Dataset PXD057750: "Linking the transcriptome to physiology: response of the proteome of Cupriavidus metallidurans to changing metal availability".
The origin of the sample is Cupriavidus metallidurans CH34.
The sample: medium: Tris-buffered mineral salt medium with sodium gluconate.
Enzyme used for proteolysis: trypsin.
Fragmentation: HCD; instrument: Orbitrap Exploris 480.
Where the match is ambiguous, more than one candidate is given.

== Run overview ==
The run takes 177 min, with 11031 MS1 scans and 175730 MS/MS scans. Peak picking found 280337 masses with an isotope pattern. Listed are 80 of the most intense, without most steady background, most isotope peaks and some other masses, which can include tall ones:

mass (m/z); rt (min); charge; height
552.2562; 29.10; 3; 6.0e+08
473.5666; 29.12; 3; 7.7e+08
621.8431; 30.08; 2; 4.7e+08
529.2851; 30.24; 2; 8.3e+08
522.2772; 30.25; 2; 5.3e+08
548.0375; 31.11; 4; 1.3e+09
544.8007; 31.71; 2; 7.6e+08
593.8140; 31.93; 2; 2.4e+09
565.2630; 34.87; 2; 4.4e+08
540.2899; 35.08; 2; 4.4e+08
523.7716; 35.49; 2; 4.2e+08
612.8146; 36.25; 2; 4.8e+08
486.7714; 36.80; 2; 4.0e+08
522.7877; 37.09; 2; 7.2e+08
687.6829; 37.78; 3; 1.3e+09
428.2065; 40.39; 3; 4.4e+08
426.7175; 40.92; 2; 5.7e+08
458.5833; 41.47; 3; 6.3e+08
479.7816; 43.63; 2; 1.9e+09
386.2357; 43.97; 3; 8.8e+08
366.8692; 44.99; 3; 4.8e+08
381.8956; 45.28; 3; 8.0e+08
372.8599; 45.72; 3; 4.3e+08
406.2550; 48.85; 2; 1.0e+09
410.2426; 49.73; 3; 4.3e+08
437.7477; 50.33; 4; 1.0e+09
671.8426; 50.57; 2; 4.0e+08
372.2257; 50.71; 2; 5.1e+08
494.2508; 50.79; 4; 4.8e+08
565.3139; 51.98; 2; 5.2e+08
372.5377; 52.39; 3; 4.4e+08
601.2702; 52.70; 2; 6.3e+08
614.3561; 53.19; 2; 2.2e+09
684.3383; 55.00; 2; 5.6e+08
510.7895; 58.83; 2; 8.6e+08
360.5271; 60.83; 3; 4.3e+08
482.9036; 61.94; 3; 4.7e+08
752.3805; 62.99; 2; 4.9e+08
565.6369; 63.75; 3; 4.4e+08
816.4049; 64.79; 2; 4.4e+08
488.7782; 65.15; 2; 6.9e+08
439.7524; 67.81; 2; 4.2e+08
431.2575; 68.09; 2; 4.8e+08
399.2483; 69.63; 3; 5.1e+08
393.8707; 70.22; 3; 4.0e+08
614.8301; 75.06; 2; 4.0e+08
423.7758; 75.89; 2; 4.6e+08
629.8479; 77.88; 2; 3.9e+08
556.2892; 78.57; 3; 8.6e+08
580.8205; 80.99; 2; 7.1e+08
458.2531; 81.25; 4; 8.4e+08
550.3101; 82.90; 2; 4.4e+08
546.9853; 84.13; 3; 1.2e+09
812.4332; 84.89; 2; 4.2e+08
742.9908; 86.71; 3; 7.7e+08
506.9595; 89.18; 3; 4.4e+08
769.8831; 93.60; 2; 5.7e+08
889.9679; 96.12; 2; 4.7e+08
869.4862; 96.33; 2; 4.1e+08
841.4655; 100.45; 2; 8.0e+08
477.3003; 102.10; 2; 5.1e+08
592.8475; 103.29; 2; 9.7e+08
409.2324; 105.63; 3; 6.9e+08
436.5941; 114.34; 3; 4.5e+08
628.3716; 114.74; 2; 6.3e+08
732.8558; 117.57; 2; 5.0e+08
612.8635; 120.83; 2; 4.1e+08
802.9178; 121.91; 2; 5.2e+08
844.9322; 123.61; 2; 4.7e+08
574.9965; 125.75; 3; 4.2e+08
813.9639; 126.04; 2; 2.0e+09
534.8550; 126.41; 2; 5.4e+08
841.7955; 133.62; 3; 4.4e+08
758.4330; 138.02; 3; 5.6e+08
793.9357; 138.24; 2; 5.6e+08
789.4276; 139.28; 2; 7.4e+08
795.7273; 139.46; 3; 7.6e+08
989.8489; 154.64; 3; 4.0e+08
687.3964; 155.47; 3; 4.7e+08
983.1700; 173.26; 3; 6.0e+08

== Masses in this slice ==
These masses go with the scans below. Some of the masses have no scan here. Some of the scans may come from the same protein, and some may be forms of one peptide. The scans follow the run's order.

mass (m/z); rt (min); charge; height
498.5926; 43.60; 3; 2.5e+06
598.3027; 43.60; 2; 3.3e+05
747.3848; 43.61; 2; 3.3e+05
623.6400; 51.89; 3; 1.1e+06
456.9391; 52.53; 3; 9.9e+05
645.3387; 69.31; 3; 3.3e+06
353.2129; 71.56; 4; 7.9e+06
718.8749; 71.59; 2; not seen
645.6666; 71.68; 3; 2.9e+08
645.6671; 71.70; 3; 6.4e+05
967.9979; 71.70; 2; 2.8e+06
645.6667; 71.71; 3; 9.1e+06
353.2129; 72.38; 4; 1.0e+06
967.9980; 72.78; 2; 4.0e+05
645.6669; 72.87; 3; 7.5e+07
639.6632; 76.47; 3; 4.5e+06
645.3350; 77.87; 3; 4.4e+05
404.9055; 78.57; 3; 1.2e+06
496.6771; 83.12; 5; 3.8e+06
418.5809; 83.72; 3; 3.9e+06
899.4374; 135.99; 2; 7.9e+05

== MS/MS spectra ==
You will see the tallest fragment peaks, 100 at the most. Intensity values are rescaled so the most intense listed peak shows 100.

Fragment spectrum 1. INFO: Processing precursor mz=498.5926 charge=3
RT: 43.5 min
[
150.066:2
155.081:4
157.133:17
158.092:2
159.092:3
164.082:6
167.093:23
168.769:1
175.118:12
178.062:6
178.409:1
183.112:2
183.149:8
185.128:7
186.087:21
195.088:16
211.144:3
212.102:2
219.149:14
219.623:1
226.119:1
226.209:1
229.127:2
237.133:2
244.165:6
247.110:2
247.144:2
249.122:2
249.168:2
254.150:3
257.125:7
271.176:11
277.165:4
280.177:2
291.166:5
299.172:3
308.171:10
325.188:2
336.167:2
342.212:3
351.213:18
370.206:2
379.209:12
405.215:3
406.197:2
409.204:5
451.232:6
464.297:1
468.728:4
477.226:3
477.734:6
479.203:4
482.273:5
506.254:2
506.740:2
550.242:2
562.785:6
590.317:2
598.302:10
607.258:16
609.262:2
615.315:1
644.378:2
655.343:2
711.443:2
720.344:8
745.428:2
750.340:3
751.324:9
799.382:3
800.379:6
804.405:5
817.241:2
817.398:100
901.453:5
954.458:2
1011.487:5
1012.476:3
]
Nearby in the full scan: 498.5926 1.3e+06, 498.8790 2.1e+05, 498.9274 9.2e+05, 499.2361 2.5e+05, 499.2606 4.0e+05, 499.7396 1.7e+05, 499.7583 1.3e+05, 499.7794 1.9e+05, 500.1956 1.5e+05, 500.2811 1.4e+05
Peaks accounted for: 175.12 y1; 479.20 y4; 550.24 y5; 607.26 y6; 720.34 y7; 817.40 y8; 409.20 y8^2; 954.46 y9; 477.73 y9^2; 1011.49 y10; 562.79 y11^2; 598.30 y12^2; 186.09 b3; 299.17 b4; 370.21 b5; 799.38 y8-18; 800.38 y8-17; 468.73 y9-18^2; 158.09 a3; 271.18 a4; 342.21 a5; 157.13 AI-28 internal; 167.09 GH-28 internal; 183.15 PI-28 internal; 185.13 AI internal; 195.09 GH internal; 211.14 PI internal; 308.17 IGH internal; 379.21 AIGH internal
Peptide: GGAIAIGHPIGASGC(+57.02)R
Match probability: 99%
Source protein: Acetyl-CoA acetyltransferase (Acetoacetyl-CoA thiolase) (phaA, Q1LNN6)

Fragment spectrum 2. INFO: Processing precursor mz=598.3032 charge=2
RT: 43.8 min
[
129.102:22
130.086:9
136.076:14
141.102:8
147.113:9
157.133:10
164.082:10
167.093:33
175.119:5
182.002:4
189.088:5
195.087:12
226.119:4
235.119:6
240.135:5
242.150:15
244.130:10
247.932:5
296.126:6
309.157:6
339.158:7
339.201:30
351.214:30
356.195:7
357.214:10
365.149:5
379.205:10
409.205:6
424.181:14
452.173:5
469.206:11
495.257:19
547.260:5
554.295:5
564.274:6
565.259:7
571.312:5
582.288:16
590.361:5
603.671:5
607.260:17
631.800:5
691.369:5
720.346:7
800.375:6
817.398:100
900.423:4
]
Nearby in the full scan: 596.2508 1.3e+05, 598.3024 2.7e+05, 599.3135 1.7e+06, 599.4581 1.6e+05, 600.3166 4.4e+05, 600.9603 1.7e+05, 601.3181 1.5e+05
Compared with scan 1, this peptide measures about 298.16 Da lighter. The two peak together, so the shorter may have broken off the longer in the ion source. The peaks in common include that scan's y1, y6, y7, y8 and y8^2.
Peaks accounted for: 175.12 y1; 607.26 y6; 720.35 y7; 817.40 y8; 409.21 y8^2; 242.15 b3; 379.21 b4; 800.38 y8-17; 157.13 a2; 351.21 a4; 339.20 PIGA internal
Peptide: AIGHPIGASGC(+57.02)R
Match probability: 85%
Source protein: Acetyl-CoA acetyltransferase (Acetoacetyl-CoA thiolase) (phaA, Q1LNN6)

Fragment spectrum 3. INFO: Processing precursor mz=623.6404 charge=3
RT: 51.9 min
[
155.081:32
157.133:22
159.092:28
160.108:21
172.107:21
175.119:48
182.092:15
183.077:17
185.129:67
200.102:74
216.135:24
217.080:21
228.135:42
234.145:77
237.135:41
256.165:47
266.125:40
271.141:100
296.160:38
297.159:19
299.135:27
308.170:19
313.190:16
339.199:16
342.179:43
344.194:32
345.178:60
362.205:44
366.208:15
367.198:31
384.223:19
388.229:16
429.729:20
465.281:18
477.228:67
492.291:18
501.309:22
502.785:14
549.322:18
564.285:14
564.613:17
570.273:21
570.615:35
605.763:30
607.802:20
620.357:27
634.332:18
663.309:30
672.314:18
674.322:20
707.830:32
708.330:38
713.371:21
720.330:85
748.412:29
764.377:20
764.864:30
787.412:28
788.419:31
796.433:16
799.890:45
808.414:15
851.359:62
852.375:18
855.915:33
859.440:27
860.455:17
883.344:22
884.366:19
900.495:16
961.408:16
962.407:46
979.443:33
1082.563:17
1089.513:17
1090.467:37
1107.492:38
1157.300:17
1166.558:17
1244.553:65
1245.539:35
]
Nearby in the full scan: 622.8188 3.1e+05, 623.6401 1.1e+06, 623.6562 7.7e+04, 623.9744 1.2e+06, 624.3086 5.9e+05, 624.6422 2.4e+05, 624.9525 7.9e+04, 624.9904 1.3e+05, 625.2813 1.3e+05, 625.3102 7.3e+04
Peaks accounted for: 234.15 y2; 362.21 y3; 477.23 y4; 663.31 y5; 720.33 y6; 851.36 y7; 979.44 y8; 1107.49 y9; 1244.55 y10; 672.31 y11^2; 707.83 y12^2; 764.38 y13^2; 799.89 y14^2; 271.14 b3; 342.18 b4; 216.14 y2-18; 344.19 y3-18; 345.18 y3-17; 961.41 y8-18; 962.41 y8-17; 1090.47 y9-17; 157.13 AL-28 internal; 172.11 AQ-28 internal; 185.13 AL internal; 200.10 AQ internal; 237.14 VH internal; 256.17 ALA internal; 266.13 HQ internal; 308.17 AVH internal; 313.19 QAL internal; 384.22 AQAL internal; 159.09 imm. W; 708.33 y12^2 isotope
Peptide: AAQALAVHQQMGWDQSK
Match probability: 95%
Source protein: Acetyl-CoA acetyltransferase (Acetoacetyl-CoA thiolase) (phaA, Q1LNN6)

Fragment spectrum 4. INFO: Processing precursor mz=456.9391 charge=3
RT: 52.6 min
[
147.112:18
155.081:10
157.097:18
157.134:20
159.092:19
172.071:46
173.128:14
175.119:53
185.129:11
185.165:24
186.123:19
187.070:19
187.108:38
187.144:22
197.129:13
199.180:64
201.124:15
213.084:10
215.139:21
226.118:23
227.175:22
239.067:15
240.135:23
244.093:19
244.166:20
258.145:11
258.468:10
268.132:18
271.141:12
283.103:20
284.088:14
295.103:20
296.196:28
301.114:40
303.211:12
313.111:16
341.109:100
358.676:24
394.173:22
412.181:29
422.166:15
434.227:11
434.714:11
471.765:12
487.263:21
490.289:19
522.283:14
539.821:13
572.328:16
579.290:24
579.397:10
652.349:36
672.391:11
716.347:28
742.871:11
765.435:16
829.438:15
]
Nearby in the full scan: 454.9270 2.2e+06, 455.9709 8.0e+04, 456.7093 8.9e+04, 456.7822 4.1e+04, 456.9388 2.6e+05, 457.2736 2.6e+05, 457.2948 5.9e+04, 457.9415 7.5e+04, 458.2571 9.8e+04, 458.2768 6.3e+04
Peaks accounted for: 175.12 y1; 303.21 y2; 579.29 y4; 716.35 y5; 358.68 y5^2; 829.44 y6; 471.77 y7^2; 522.28 y8^2; 227.18 b2; 652.35 y5-64; 765.44 y6-64; 490.29 y8-64^2; 199.18 a2
Peptide: ILVTLLHEM(+15.99)KR
Match probability: 99%
Source protein: Acetyl-CoA acetyltransferase (Acetoacetyl-CoA thiolase) (phaA, Q1LNN6)

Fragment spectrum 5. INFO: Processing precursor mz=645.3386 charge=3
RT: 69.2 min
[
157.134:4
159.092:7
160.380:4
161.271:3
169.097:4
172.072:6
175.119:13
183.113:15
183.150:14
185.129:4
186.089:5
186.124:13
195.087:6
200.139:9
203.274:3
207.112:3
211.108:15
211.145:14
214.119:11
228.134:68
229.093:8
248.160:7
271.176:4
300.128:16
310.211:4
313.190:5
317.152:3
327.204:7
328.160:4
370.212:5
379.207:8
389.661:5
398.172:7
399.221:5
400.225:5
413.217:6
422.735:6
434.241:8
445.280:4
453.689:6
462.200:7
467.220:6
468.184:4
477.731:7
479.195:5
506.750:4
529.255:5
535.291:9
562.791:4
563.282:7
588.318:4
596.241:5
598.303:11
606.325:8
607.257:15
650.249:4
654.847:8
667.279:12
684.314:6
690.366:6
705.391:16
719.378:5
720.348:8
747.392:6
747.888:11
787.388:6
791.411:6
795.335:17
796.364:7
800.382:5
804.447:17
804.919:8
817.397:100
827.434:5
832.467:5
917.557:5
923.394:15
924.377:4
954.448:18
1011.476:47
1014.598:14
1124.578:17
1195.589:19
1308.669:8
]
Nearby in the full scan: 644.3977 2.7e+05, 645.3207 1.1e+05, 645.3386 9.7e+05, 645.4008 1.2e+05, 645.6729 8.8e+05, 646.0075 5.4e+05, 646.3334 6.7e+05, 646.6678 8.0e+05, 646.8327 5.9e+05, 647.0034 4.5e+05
Against scan 1, the neutral mass is about 440.24 Da heavier. Recurring here: scan 1's y6, y7, y8, y9, y9^2, y10, y11^2 and y12^2.
Peaks accounted for: 175.12 y1; 479.20 y4; 607.26 y6; 720.35 y7; 817.40 y8; 954.45 y9; 477.73 y9^2; 1011.48 y10; 1124.58 y11; 562.79 y11^2; 1195.59 y12; 598.30 y12^2; 1308.67 y13; 654.85 y13^2; 690.37 y14^2; 747.39 y16^2; 228.13 b2; 327.20 b3; 800.38 y8-17; 211.11 b2-17; 200.14 a2; 157.13 AI-28 internal; 172.07 NG internal; 183.15 PI-28 internal; 185.13 AI internal; 186.09 GGA internal; 186.12 NV-28 internal; 195.09 GH internal; 211.15 PI internal; 214.12 NV internal; 229.09 NGG internal; 300.13 NGGA internal; 328.16 NVN internal; 379.21 AIGH internal; 747.89 y16^2 isotope
Peptide: INVNGGAIAIGHPIGASGC(+57.02)R
Match probability: 99%
Source protein: Acetyl-CoA acetyltransferase (Acetoacetyl-CoA thiolase) (phaA, Q1LNN6)

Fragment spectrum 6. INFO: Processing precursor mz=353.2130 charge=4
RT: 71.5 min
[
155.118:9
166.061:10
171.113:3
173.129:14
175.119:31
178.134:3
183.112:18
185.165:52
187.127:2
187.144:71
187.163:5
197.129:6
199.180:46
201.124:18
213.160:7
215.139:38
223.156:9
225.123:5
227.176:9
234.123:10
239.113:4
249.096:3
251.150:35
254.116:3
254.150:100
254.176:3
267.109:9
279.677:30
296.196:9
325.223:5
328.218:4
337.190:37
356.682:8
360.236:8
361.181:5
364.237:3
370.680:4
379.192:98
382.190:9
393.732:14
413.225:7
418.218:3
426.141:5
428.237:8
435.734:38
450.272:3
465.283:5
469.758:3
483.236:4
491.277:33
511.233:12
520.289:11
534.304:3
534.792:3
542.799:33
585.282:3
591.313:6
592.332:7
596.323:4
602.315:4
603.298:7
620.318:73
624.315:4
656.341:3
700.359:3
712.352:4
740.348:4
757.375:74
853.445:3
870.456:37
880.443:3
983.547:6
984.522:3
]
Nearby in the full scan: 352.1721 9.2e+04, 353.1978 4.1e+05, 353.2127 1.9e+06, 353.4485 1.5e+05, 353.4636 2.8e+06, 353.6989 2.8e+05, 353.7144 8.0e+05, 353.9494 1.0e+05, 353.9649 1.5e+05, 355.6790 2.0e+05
Relative to scan 4, this peptide measures about 41.03 Da heavier. The peaks in common include scan 4's b2 and y1. Moved by the same mass, divided by the ion's charge: that scan's y4 to 620.32, y5 to 757.38, y5^2 to 379.19, y6 to 870.46, y8^2 to 542.80.
Peaks accounted for: 175.12 y1; 360.24 y2; 491.28 y3; 620.32 y4; 757.38 y5; 379.19 y5^2; 870.46 y6; 435.73 y6^2; 983.55 y7; 542.80 y8^2; 592.33 y9^2; 227.18 b2; 602.32 y4-18; 603.30 y4-17; 740.35 y5-17; 370.68 y5-17^2; 853.45 y6-17; 199.18 a2; 173.13 VT-28 internal; 183.11 VT-18 internal; 185.17 LV-28 internal; 187.14 TL-28 internal; 197.13 TL-18 internal; 201.12 VT internal; 213.16 LV internal; 215.14 TL internal; 223.16 LH-28 internal; 239.11 HE-28 internal; 249.10 HE-18 internal; 251.15 LH internal; 267.11 HE internal; 465.28 TLLH internal; 511.23 LHEM internal
Peptide: ILVTLLHEMK(+57.02)R
Match probability: 75%
Source protein: Acetyl-CoA acetyltransferase (Acetoacetyl-CoA thiolase) (phaA, Q1LNN6), if the peptide is right

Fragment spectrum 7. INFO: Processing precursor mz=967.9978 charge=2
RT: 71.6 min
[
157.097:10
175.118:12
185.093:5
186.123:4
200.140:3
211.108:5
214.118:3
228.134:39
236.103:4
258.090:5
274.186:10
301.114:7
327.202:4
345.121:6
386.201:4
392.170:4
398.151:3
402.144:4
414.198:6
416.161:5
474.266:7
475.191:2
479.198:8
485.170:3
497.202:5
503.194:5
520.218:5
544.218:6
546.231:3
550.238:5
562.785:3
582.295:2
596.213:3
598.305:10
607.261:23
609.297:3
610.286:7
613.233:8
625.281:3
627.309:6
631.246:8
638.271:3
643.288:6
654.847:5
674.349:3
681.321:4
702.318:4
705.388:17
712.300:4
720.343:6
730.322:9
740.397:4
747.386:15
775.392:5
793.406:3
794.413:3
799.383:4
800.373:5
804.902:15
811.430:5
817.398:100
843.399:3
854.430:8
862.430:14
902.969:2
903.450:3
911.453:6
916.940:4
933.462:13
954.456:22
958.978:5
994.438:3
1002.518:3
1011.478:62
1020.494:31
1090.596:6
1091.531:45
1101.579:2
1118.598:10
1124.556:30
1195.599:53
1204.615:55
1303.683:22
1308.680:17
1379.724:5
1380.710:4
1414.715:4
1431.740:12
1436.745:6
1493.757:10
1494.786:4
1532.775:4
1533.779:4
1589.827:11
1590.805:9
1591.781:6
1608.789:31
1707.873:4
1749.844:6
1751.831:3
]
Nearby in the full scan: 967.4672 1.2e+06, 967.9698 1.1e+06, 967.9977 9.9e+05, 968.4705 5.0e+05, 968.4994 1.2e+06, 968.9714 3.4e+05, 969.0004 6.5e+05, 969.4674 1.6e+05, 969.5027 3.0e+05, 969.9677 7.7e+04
Compared with scan 5, this peptide measures about 0.99 Da heavier. The peaks in common include that scan's y10, y11, y11^2, y12, y12^2, y13, y13^2 and y16^2.
Peaks accounted for: 175.12 y1; 392.17 y3; 479.20 y4; 550.24 y5; 607.26 y6; 720.34 y7; 817.40 y8; 954.46 y9; 1011.48 y10; 1124.56 y11; 562.79 y11^2; 1195.60 y12; 598.31 y12^2; 1308.68 y13; 654.85 y13^2; 1379.72 y14; 1436.75 y15; 1493.76 y16; 747.39 y16^2; 1608.79 y17; 804.90 y17^2; 1707.87 y18; 854.43 y18^2; 911.45 y19^2; 228.13 b2; 327.20 b3; 627.31 b7; 740.40 b8; 811.43 b9; 1118.60 b12; 799.38 y8-18; 800.37 y8-17; 1591.78 y17-17; 211.11 b2-17; 609.30 b7-18; 610.29 b7-17; 794.41 b9-17; 1101.58 b12-17; 200.14 a2; 1090.60 a12; 958.98 parent-18^2; 186.12 NV-28 internal; 214.12 NV internal; 301.11 N(+0.98)GGA internal
Peptide: INVN(+0.98)GGAIAIGHPIGASGC(+57.02)R
Match probability: 99%
Source protein: Acetyl-CoA acetyltransferase (Acetoacetyl-CoA thiolase) (phaA, Q1LNN6)

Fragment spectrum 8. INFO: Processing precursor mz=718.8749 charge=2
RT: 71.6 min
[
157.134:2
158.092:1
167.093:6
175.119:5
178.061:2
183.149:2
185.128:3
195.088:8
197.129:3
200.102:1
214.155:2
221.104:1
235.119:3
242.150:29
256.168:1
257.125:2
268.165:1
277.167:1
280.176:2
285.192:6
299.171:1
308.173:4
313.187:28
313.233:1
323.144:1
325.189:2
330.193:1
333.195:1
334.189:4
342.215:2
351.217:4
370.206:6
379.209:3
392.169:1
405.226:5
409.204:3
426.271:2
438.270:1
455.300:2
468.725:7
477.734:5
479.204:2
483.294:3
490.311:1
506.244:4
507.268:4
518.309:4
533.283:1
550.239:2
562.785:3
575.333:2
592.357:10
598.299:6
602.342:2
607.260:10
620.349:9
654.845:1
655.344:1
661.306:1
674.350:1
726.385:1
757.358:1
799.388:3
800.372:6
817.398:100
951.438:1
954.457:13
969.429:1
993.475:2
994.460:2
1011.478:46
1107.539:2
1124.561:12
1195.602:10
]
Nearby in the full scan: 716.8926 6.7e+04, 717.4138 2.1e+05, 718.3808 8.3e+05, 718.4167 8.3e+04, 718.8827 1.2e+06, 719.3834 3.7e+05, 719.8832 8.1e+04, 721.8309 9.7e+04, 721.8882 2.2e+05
Against scan 1, the neutral mass is about 57.02 Da lighter. Recurring here: that scan's y6, y8, y8^2, y9, y9^2, y10, y11^2 and y12^2. Moved by the same mass: scan 1's b4 to 242.15 (b3 here), b5 to 313.19 (b4 here).
Peaks accounted for: 175.12 y1; 392.17 y3; 479.20 y4; 550.24 y5; 607.26 y6; 817.40 y8; 409.20 y8^2; 954.46 y9; 477.73 y9^2; 1011.48 y10; 506.24 y10^2; 1124.56 y11; 562.79 y11^2; 1195.60 y12; 598.30 y12^2; 654.85 y13^2; 242.15 b3; 313.19 b4; 426.27 b5; 483.29 b6; 620.35 b7; 158.09 y1-17; 799.39 y8-18; 800.37 y8-17; 468.73 y9-18^2; 993.48 y10-18; 994.46 y10-17; 1107.54 y11-17; 602.34 b7-18; 214.16 a3; 285.19 a4; 455.30 a6; 592.36 a7; 157.13 AI-28 internal; 167.09 GH-28 internal; 185.13 AI internal; 195.09 GH internal; 235.12 HP internal; 256.17 AIA internal; 268.17 PIG internal; 308.17 IGH internal; 379.21 AIGH internal; 405.23 IGHP internal; 655.34 y13^2 isotope
Peptide: GAIAIGHPIGASGC(+57.02)R
Match probability: 99%
Source protein: Acetyl-CoA acetyltransferase (Acetoacetyl-CoA thiolase) (phaA, Q1LNN6)

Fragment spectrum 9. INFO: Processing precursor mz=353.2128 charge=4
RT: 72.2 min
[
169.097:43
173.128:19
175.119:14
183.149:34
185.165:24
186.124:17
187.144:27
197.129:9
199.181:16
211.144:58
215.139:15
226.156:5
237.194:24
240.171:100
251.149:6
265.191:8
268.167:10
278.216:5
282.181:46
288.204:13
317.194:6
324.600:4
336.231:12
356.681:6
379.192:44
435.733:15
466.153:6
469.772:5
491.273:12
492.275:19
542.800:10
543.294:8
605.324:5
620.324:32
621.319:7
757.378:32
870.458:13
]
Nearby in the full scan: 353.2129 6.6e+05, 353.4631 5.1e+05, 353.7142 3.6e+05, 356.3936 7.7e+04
Relative to scan 4, the neutral mass is about 41.03 Da heavier. Recurring here: that scan's y1. Shifted by that mass, divided by the ion's charge: that scan's y4 to 620.32, y5 to 757.38, y5^2 to 379.19, y6 to 870.46, y7^2 to 492.28.
Peaks accounted for: 175.12 y1; 491.27 y3; 620.32 y4; 757.38 y5; 379.19 y5^2; 870.46 y6; 435.73 y6^2; 492.28 y7^2; 542.80 y8^2; 199.18 a2
Peptide: ILVTLLHEMK(+57.02)R
Match probability: 70%
Lower-ranked matches: ILVTLLHEM(+57.02)KR (5%)
Source protein: Acetyl-CoA acetyltransferase (Acetoacetyl-CoA thiolase) (phaA, Q1LNN6), if the peptide is right

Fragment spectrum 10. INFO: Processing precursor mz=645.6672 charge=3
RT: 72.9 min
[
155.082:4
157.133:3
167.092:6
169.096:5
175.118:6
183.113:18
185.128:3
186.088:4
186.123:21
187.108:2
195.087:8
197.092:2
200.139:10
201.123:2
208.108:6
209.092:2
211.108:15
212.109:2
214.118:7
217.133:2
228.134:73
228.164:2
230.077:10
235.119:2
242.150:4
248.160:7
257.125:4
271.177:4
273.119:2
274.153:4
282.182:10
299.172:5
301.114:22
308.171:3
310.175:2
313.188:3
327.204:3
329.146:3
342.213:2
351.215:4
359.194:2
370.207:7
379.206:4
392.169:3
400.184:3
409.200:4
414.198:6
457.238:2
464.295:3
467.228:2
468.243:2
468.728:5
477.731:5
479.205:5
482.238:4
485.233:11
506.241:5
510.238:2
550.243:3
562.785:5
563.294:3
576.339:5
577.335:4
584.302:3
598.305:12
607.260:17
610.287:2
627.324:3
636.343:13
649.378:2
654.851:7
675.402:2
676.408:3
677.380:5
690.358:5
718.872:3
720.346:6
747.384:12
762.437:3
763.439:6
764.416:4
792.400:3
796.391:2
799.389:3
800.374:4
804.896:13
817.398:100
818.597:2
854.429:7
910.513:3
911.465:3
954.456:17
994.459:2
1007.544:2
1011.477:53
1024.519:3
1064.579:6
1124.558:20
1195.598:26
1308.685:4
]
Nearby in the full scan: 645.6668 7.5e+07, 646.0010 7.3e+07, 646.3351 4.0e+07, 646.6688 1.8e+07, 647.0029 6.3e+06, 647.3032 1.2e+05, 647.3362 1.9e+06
Same neutral mass as scan 7, at another charge. The peaks in common include that scan's y11^2, y12, y12^2, y13, y13^2, y16^2, y17^2 and y18^2.
Peaks accounted for: 175.12 y1; 392.17 y3; 479.21 y4; 550.24 y5; 607.26 y6; 720.35 y7; 817.40 y8; 409.20 y8^2; 954.46 y9; 477.73 y9^2; 1011.48 y10; 506.24 y10^2; 1124.56 y11; 562.79 y11^2; 1195.60 y12; 598.31 y12^2; 1308.69 y13; 654.85 y13^2; 690.36 y14^2; 718.87 y15^2; 747.38 y16^2; 804.90 y17^2; 854.43 y18^2; 228.13 b2; 327.20 b3; 799.39 y8-18; 800.37 y8-17; 468.73 y9-18^2; 994.46 y10-17; 796.39 y17-17^2; 211.11 b2-17; 310.18 b3-17; 610.29 b7-17; 200.14 a2; 157.13 AI-28 internal; 167.09 GH-28 internal; 185.13 AI internal; 186.09 GGA internal; 186.12 NV-28 internal; 195.09 GH internal; 214.12 NV internal; 230.08 N(+0.98)GG internal; 235.12 HP internal; 242.15 GAI internal; 273.12 GASG internal; 299.17 GGAI internal; 301.11 N(+0.98)GGA internal; 308.17 IGH internal; 313.19 GAIA internal; 329.15 NVN(+0.98) internal; 379.21 AIGH internal; 212.11 b2-17 isotope
Peptide: INVN(+0.98)GGAIAIGHPIGASGC(+57.02)R
Match probability: 99%
Source protein: Acetyl-CoA acetyltransferase (Acetoacetyl-CoA thiolase) (phaA, Q1LNN6)

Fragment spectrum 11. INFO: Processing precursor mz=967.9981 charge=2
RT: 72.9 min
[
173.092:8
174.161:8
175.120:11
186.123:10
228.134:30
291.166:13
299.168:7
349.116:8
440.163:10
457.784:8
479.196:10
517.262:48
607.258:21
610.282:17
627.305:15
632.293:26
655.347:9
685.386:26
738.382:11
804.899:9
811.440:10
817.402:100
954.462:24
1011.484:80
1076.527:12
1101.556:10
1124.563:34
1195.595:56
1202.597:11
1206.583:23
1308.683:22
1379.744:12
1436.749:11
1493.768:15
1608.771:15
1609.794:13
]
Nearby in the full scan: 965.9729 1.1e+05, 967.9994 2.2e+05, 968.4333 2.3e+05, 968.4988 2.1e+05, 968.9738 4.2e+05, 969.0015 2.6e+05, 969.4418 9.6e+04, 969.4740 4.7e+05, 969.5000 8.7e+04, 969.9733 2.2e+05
Same precursor as scan 7. The peaks in common include scan 7's y11, y12, y13, y14, y15, y16, y17 and y17^2.
Peaks accounted for: 175.12 y1; 479.20 y4; 607.26 y6; 817.40 y8; 954.46 y9; 1011.48 y10; 1124.56 y11; 1195.60 y12; 1308.68 y13; 1379.74 y14; 1436.75 y15; 1493.77 y16; 1608.77 y17; 804.90 y17^2; 228.13 b2; 627.31 b7; 811.44 b9; 738.38 y16-18^2; 610.28 b7-17; 1101.56 b12-17
Peptide: INVN(+0.98)GGAIAIGHPIGASGC(+57.02)R
Match probability: 99%
Source protein: Acetyl-CoA acetyltransferase (Acetoacetyl-CoA thiolase) (phaA, Q1LNN6)

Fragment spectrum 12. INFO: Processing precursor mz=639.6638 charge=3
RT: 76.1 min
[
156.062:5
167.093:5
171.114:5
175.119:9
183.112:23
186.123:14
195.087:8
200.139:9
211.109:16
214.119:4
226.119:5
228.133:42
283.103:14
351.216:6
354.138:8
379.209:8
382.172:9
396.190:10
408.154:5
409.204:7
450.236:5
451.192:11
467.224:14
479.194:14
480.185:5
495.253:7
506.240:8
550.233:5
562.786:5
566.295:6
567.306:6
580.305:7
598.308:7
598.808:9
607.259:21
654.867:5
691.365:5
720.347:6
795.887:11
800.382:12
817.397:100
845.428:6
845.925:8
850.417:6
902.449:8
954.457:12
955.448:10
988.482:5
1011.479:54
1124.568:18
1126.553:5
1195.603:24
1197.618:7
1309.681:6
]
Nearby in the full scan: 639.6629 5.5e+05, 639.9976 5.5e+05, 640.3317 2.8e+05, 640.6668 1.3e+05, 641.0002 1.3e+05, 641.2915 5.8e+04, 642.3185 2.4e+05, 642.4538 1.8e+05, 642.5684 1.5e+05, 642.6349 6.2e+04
Compared with scan 5, the neutral mass is about 17.02 Da lighter. Shared peaks include scan 5's y7, y8, y9, y10, y11, y11^2, y12 and y12^2.
Peaks accounted for: 175.12 y1; 479.19 y4; 550.23 y5; 607.26 y6; 720.35 y7; 817.40 y8; 409.20 y8^2; 954.46 y9; 1011.48 y10; 506.24 y10^2; 1124.57 y11; 562.79 y11^2; 1195.60 y12; 598.31 y12^2; 795.89 y17^2; 845.43 y18^2; 902.45 y19^2; 228.13 b2; 1197.62 b13; 800.38 y8-17; 211.11 b2-17; 200.14 a2; 167.09 GH-28 internal; 171.11 IG internal; 186.12 NV-28 internal; 195.09 GH internal; 214.12 NV internal; 283.10 N(-17.03)GGA internal; 379.21 AIGH internal; 598.81 y12^2 isotope; 845.93 y18^2 isotope
Peptide: INVN(-17.03)GGAIAIGHPIGASGC(+57.02)R
Match probability: 70%
Source protein: Acetyl-CoA acetyltransferase (Acetoacetyl-CoA thiolase) (phaA, Q1LNN6), if the peptide is right

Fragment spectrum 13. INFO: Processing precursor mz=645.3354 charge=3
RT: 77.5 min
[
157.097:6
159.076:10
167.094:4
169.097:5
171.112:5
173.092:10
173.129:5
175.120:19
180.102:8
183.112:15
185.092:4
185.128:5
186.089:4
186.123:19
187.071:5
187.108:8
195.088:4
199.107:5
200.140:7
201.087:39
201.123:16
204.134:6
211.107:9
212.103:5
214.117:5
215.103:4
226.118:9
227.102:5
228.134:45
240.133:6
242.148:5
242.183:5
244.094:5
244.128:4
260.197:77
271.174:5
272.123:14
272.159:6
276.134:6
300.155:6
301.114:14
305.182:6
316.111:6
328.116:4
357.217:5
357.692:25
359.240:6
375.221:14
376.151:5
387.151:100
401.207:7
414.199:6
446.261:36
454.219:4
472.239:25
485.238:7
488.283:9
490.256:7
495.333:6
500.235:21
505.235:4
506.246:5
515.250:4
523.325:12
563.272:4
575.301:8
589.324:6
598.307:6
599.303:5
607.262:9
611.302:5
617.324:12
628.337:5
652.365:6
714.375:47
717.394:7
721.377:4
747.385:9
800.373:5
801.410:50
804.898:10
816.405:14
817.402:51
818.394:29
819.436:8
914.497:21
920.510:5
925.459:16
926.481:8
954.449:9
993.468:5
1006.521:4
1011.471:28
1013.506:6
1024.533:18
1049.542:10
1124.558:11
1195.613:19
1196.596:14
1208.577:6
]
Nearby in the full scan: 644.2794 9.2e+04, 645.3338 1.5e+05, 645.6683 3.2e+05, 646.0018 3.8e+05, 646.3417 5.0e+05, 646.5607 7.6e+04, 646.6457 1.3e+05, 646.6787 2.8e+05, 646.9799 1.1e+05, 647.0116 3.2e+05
Same precursor as scan 5, but 8 min later. The peaks in common include scan 5's y6, y8, y9, y10, y11, y12, y12^2 and y16^2.
Peaks accounted for: 175.12 y1; 607.26 y6; 817.40 y8; 954.45 y9; 1011.47 y10; 506.25 y10^2; 1124.56 y11; 1195.61 y12; 598.31 y12^2; 747.39 y16^2; 228.13 b2; 800.37 y8-17; 993.47 y10-18; 211.11 b2-17; 200.14 a2
Peptide: INVNGGAIAIGHPIGASGC(+57.02)R
Match probability: 90%
Source protein: Acetyl-CoA acetyltransferase (Acetoacetyl-CoA thiolase) (phaA, Q1LNN6)

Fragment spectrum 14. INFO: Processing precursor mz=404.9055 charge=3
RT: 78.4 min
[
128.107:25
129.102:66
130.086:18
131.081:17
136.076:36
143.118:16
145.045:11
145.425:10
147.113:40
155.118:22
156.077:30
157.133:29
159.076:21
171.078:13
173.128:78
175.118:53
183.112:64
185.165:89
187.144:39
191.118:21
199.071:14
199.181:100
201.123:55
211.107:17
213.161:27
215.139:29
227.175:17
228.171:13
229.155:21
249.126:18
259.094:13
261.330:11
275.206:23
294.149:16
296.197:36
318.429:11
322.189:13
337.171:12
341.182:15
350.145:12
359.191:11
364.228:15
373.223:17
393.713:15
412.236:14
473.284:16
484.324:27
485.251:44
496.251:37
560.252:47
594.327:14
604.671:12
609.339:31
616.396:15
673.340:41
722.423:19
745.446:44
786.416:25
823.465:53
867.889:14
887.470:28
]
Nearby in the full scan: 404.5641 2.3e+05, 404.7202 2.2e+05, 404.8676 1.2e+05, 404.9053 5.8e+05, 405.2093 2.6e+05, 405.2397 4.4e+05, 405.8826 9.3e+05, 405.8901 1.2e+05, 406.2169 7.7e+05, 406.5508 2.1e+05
Compared with scan 4, the neutral mass is about 156.10 Da lighter. The peaks in common include scan 4's b2. Shifted by that mass, divided by the ion's charge: scan 4's y2 to 147.11 (y1 here), y5 to 560.25 (y4 here), y6 to 673.34 (y5 here), y7^2 to 393.71 (y6^2 here).
Peaks accounted for: 147.11 y1; 294.15 y2; 560.25 y4; 673.34 y5; 337.17 y5^2; 786.42 y6; 393.71 y6^2; 887.47 y7; 227.18 b2; 129.10 y1-18; 130.09 y1-17; 359.19 y3-64; 496.25 y4-64; 609.34 y5-64; 722.42 y6-64; 823.47 y7-64; 485.25 y8-17^2; 199.18 a2
Peptide: ILVTLLHEM(+15.99)K
Match probability: 99%
Source protein: Acetyl-CoA acetyltransferase (Acetoacetyl-CoA thiolase) (phaA, Q1LNN6)

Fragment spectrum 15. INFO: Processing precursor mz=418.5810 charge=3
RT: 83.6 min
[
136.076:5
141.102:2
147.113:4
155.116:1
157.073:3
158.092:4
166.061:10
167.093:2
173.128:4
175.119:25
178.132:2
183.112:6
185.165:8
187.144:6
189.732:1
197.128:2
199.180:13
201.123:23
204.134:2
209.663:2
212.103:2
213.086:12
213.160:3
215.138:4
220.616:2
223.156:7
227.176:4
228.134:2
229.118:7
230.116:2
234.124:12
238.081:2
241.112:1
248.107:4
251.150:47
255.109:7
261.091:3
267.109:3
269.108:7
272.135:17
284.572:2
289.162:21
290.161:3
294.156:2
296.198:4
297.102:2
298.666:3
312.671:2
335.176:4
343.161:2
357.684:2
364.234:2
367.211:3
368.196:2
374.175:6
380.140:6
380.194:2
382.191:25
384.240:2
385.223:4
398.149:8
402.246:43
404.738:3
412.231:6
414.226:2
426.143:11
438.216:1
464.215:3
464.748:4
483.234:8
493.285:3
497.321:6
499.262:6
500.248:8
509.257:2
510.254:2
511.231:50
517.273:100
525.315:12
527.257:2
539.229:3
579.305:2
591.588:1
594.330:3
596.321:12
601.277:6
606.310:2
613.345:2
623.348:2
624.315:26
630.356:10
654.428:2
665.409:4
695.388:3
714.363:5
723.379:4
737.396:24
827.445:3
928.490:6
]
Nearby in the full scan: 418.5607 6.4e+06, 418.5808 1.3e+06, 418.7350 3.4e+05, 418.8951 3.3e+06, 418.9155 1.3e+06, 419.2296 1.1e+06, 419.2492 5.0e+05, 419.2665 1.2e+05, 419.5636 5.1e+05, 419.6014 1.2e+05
Peaks accounted for: 147.11 y1; 335.18 y2; 464.22 y3; 601.28 y4; 714.36 y5; 357.68 y5^2; 827.45 y6; 414.23 y6^2; 928.49 y7; 464.75 y7^2; 227.18 b2; 199.18 a2
Peptide: ILVTLLHEM(+57.02)K
Match probability: 30%
Lower-ranked matches: ILVTLLHEMK(+57.02) (10%)
Source protein: Acetyl-CoA acetyltransferase (Acetoacetyl-CoA thiolase) (phaA, Q1LNN6), if the peptide is right

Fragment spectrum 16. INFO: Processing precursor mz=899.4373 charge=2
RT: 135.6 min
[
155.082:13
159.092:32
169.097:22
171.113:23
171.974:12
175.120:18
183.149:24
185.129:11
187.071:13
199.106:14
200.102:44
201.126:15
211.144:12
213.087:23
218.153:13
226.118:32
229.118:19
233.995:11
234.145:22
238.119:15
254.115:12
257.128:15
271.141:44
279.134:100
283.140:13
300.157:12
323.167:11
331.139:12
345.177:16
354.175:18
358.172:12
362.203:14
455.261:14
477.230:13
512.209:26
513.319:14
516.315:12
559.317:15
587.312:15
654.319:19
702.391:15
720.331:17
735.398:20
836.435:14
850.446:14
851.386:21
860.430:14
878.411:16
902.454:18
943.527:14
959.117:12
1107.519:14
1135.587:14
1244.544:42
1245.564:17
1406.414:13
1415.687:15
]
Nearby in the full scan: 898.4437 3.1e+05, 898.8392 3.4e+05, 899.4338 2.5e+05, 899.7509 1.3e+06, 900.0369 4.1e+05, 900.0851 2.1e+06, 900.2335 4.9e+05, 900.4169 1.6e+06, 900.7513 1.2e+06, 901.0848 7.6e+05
Relative to scan 3, this peptide measures about 71.04 Da lighter. The peaks in common include scan 3's y2, y3, y4, y6 and y10. Shifted by that mass: scan 3's b3 to 200.10 (b2 here), b4 to 271.14 (b3 here).
Peaks accounted for: 234.15 y2; 362.20 y3; 477.23 y4; 720.33 y6; 1244.54 y10; 200.10 b2; 271.14 b3; 455.26 b5; 345.18 y3-17; 254.12 b3-17; 159.09 imm. W
Peptide: AQALAVHQQMGWDQSK
Match probability: 99%
Source protein: Acetyl-CoA acetyltransferase (Acetoacetyl-CoA thiolase) (phaA, Q1LNN6)

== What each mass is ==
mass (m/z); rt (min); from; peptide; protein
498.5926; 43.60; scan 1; GGAIAIGHPIGASGC(+57.02)R; phaA
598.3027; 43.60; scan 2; AIGHPIGASGC(+57.02)R; phaA
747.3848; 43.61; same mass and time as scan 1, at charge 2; GGAIAIGHPIGASGC(+57.02)R; phaA
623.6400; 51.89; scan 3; AAQALAVHQQMGWDQSK; phaA
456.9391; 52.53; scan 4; ILVTLLHEM(+15.99)KR; phaA
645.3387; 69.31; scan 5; INVNGGAIAIGHPIGASGC(+57.02)R; phaA
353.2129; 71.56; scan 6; ILVTLLHEMK(+57.02)R (uncertain); phaA, if the peptide is right
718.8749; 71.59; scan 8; GAIAIGHPIGASGC(+57.02)R; phaA
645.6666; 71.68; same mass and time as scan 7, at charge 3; INVN(+0.98)GGAIAIGHPIGASGC(+57.02)R; phaA
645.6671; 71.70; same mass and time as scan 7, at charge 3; INVN(+0.98)GGAIAIGHPIGASGC(+57.02)R; phaA
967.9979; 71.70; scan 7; INVN(+0.98)GGAIAIGHPIGASGC(+57.02)R; phaA
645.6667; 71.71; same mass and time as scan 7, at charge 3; INVN(+0.98)GGAIAIGHPIGASGC(+57.02)R; phaA
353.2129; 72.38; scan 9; ILVTLLHEMK(+57.02)R (uncertain); phaA, if the peptide is right
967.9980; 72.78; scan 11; INVN(+0.98)GGAIAIGHPIGASGC(+57.02)R; phaA
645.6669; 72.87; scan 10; INVN(+0.98)GGAIAIGHPIGASGC(+57.02)R; phaA
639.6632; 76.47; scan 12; INVN(-17.03)GGAIAIGHPIGASGC(+57.02)R (uncertain); phaA, if the peptide is right
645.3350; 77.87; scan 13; INVNGGAIAIGHPIGASGC(+57.02)R; phaA
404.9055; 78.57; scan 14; ILVTLLHEM(+15.99)K; phaA
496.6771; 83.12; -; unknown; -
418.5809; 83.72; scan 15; ILVTLLHEM(+57.02)K (only a guess); phaA, if the peptide is right
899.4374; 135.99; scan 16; AQALAVHQQMGWDQSK; phaA

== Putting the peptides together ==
- Scans 1, 2, 3, 4, 5, 7, 8, 10, 11, 13, 14 and 16: 8 peptides of Acetyl-CoA acetyltransferase (Acetoacetyl-CoA thiolase) (phaA, Q1LNN6). These scans cover residues 321-368 of its 393 residues. Scans 6, 9, 12 and 15 may belong here too.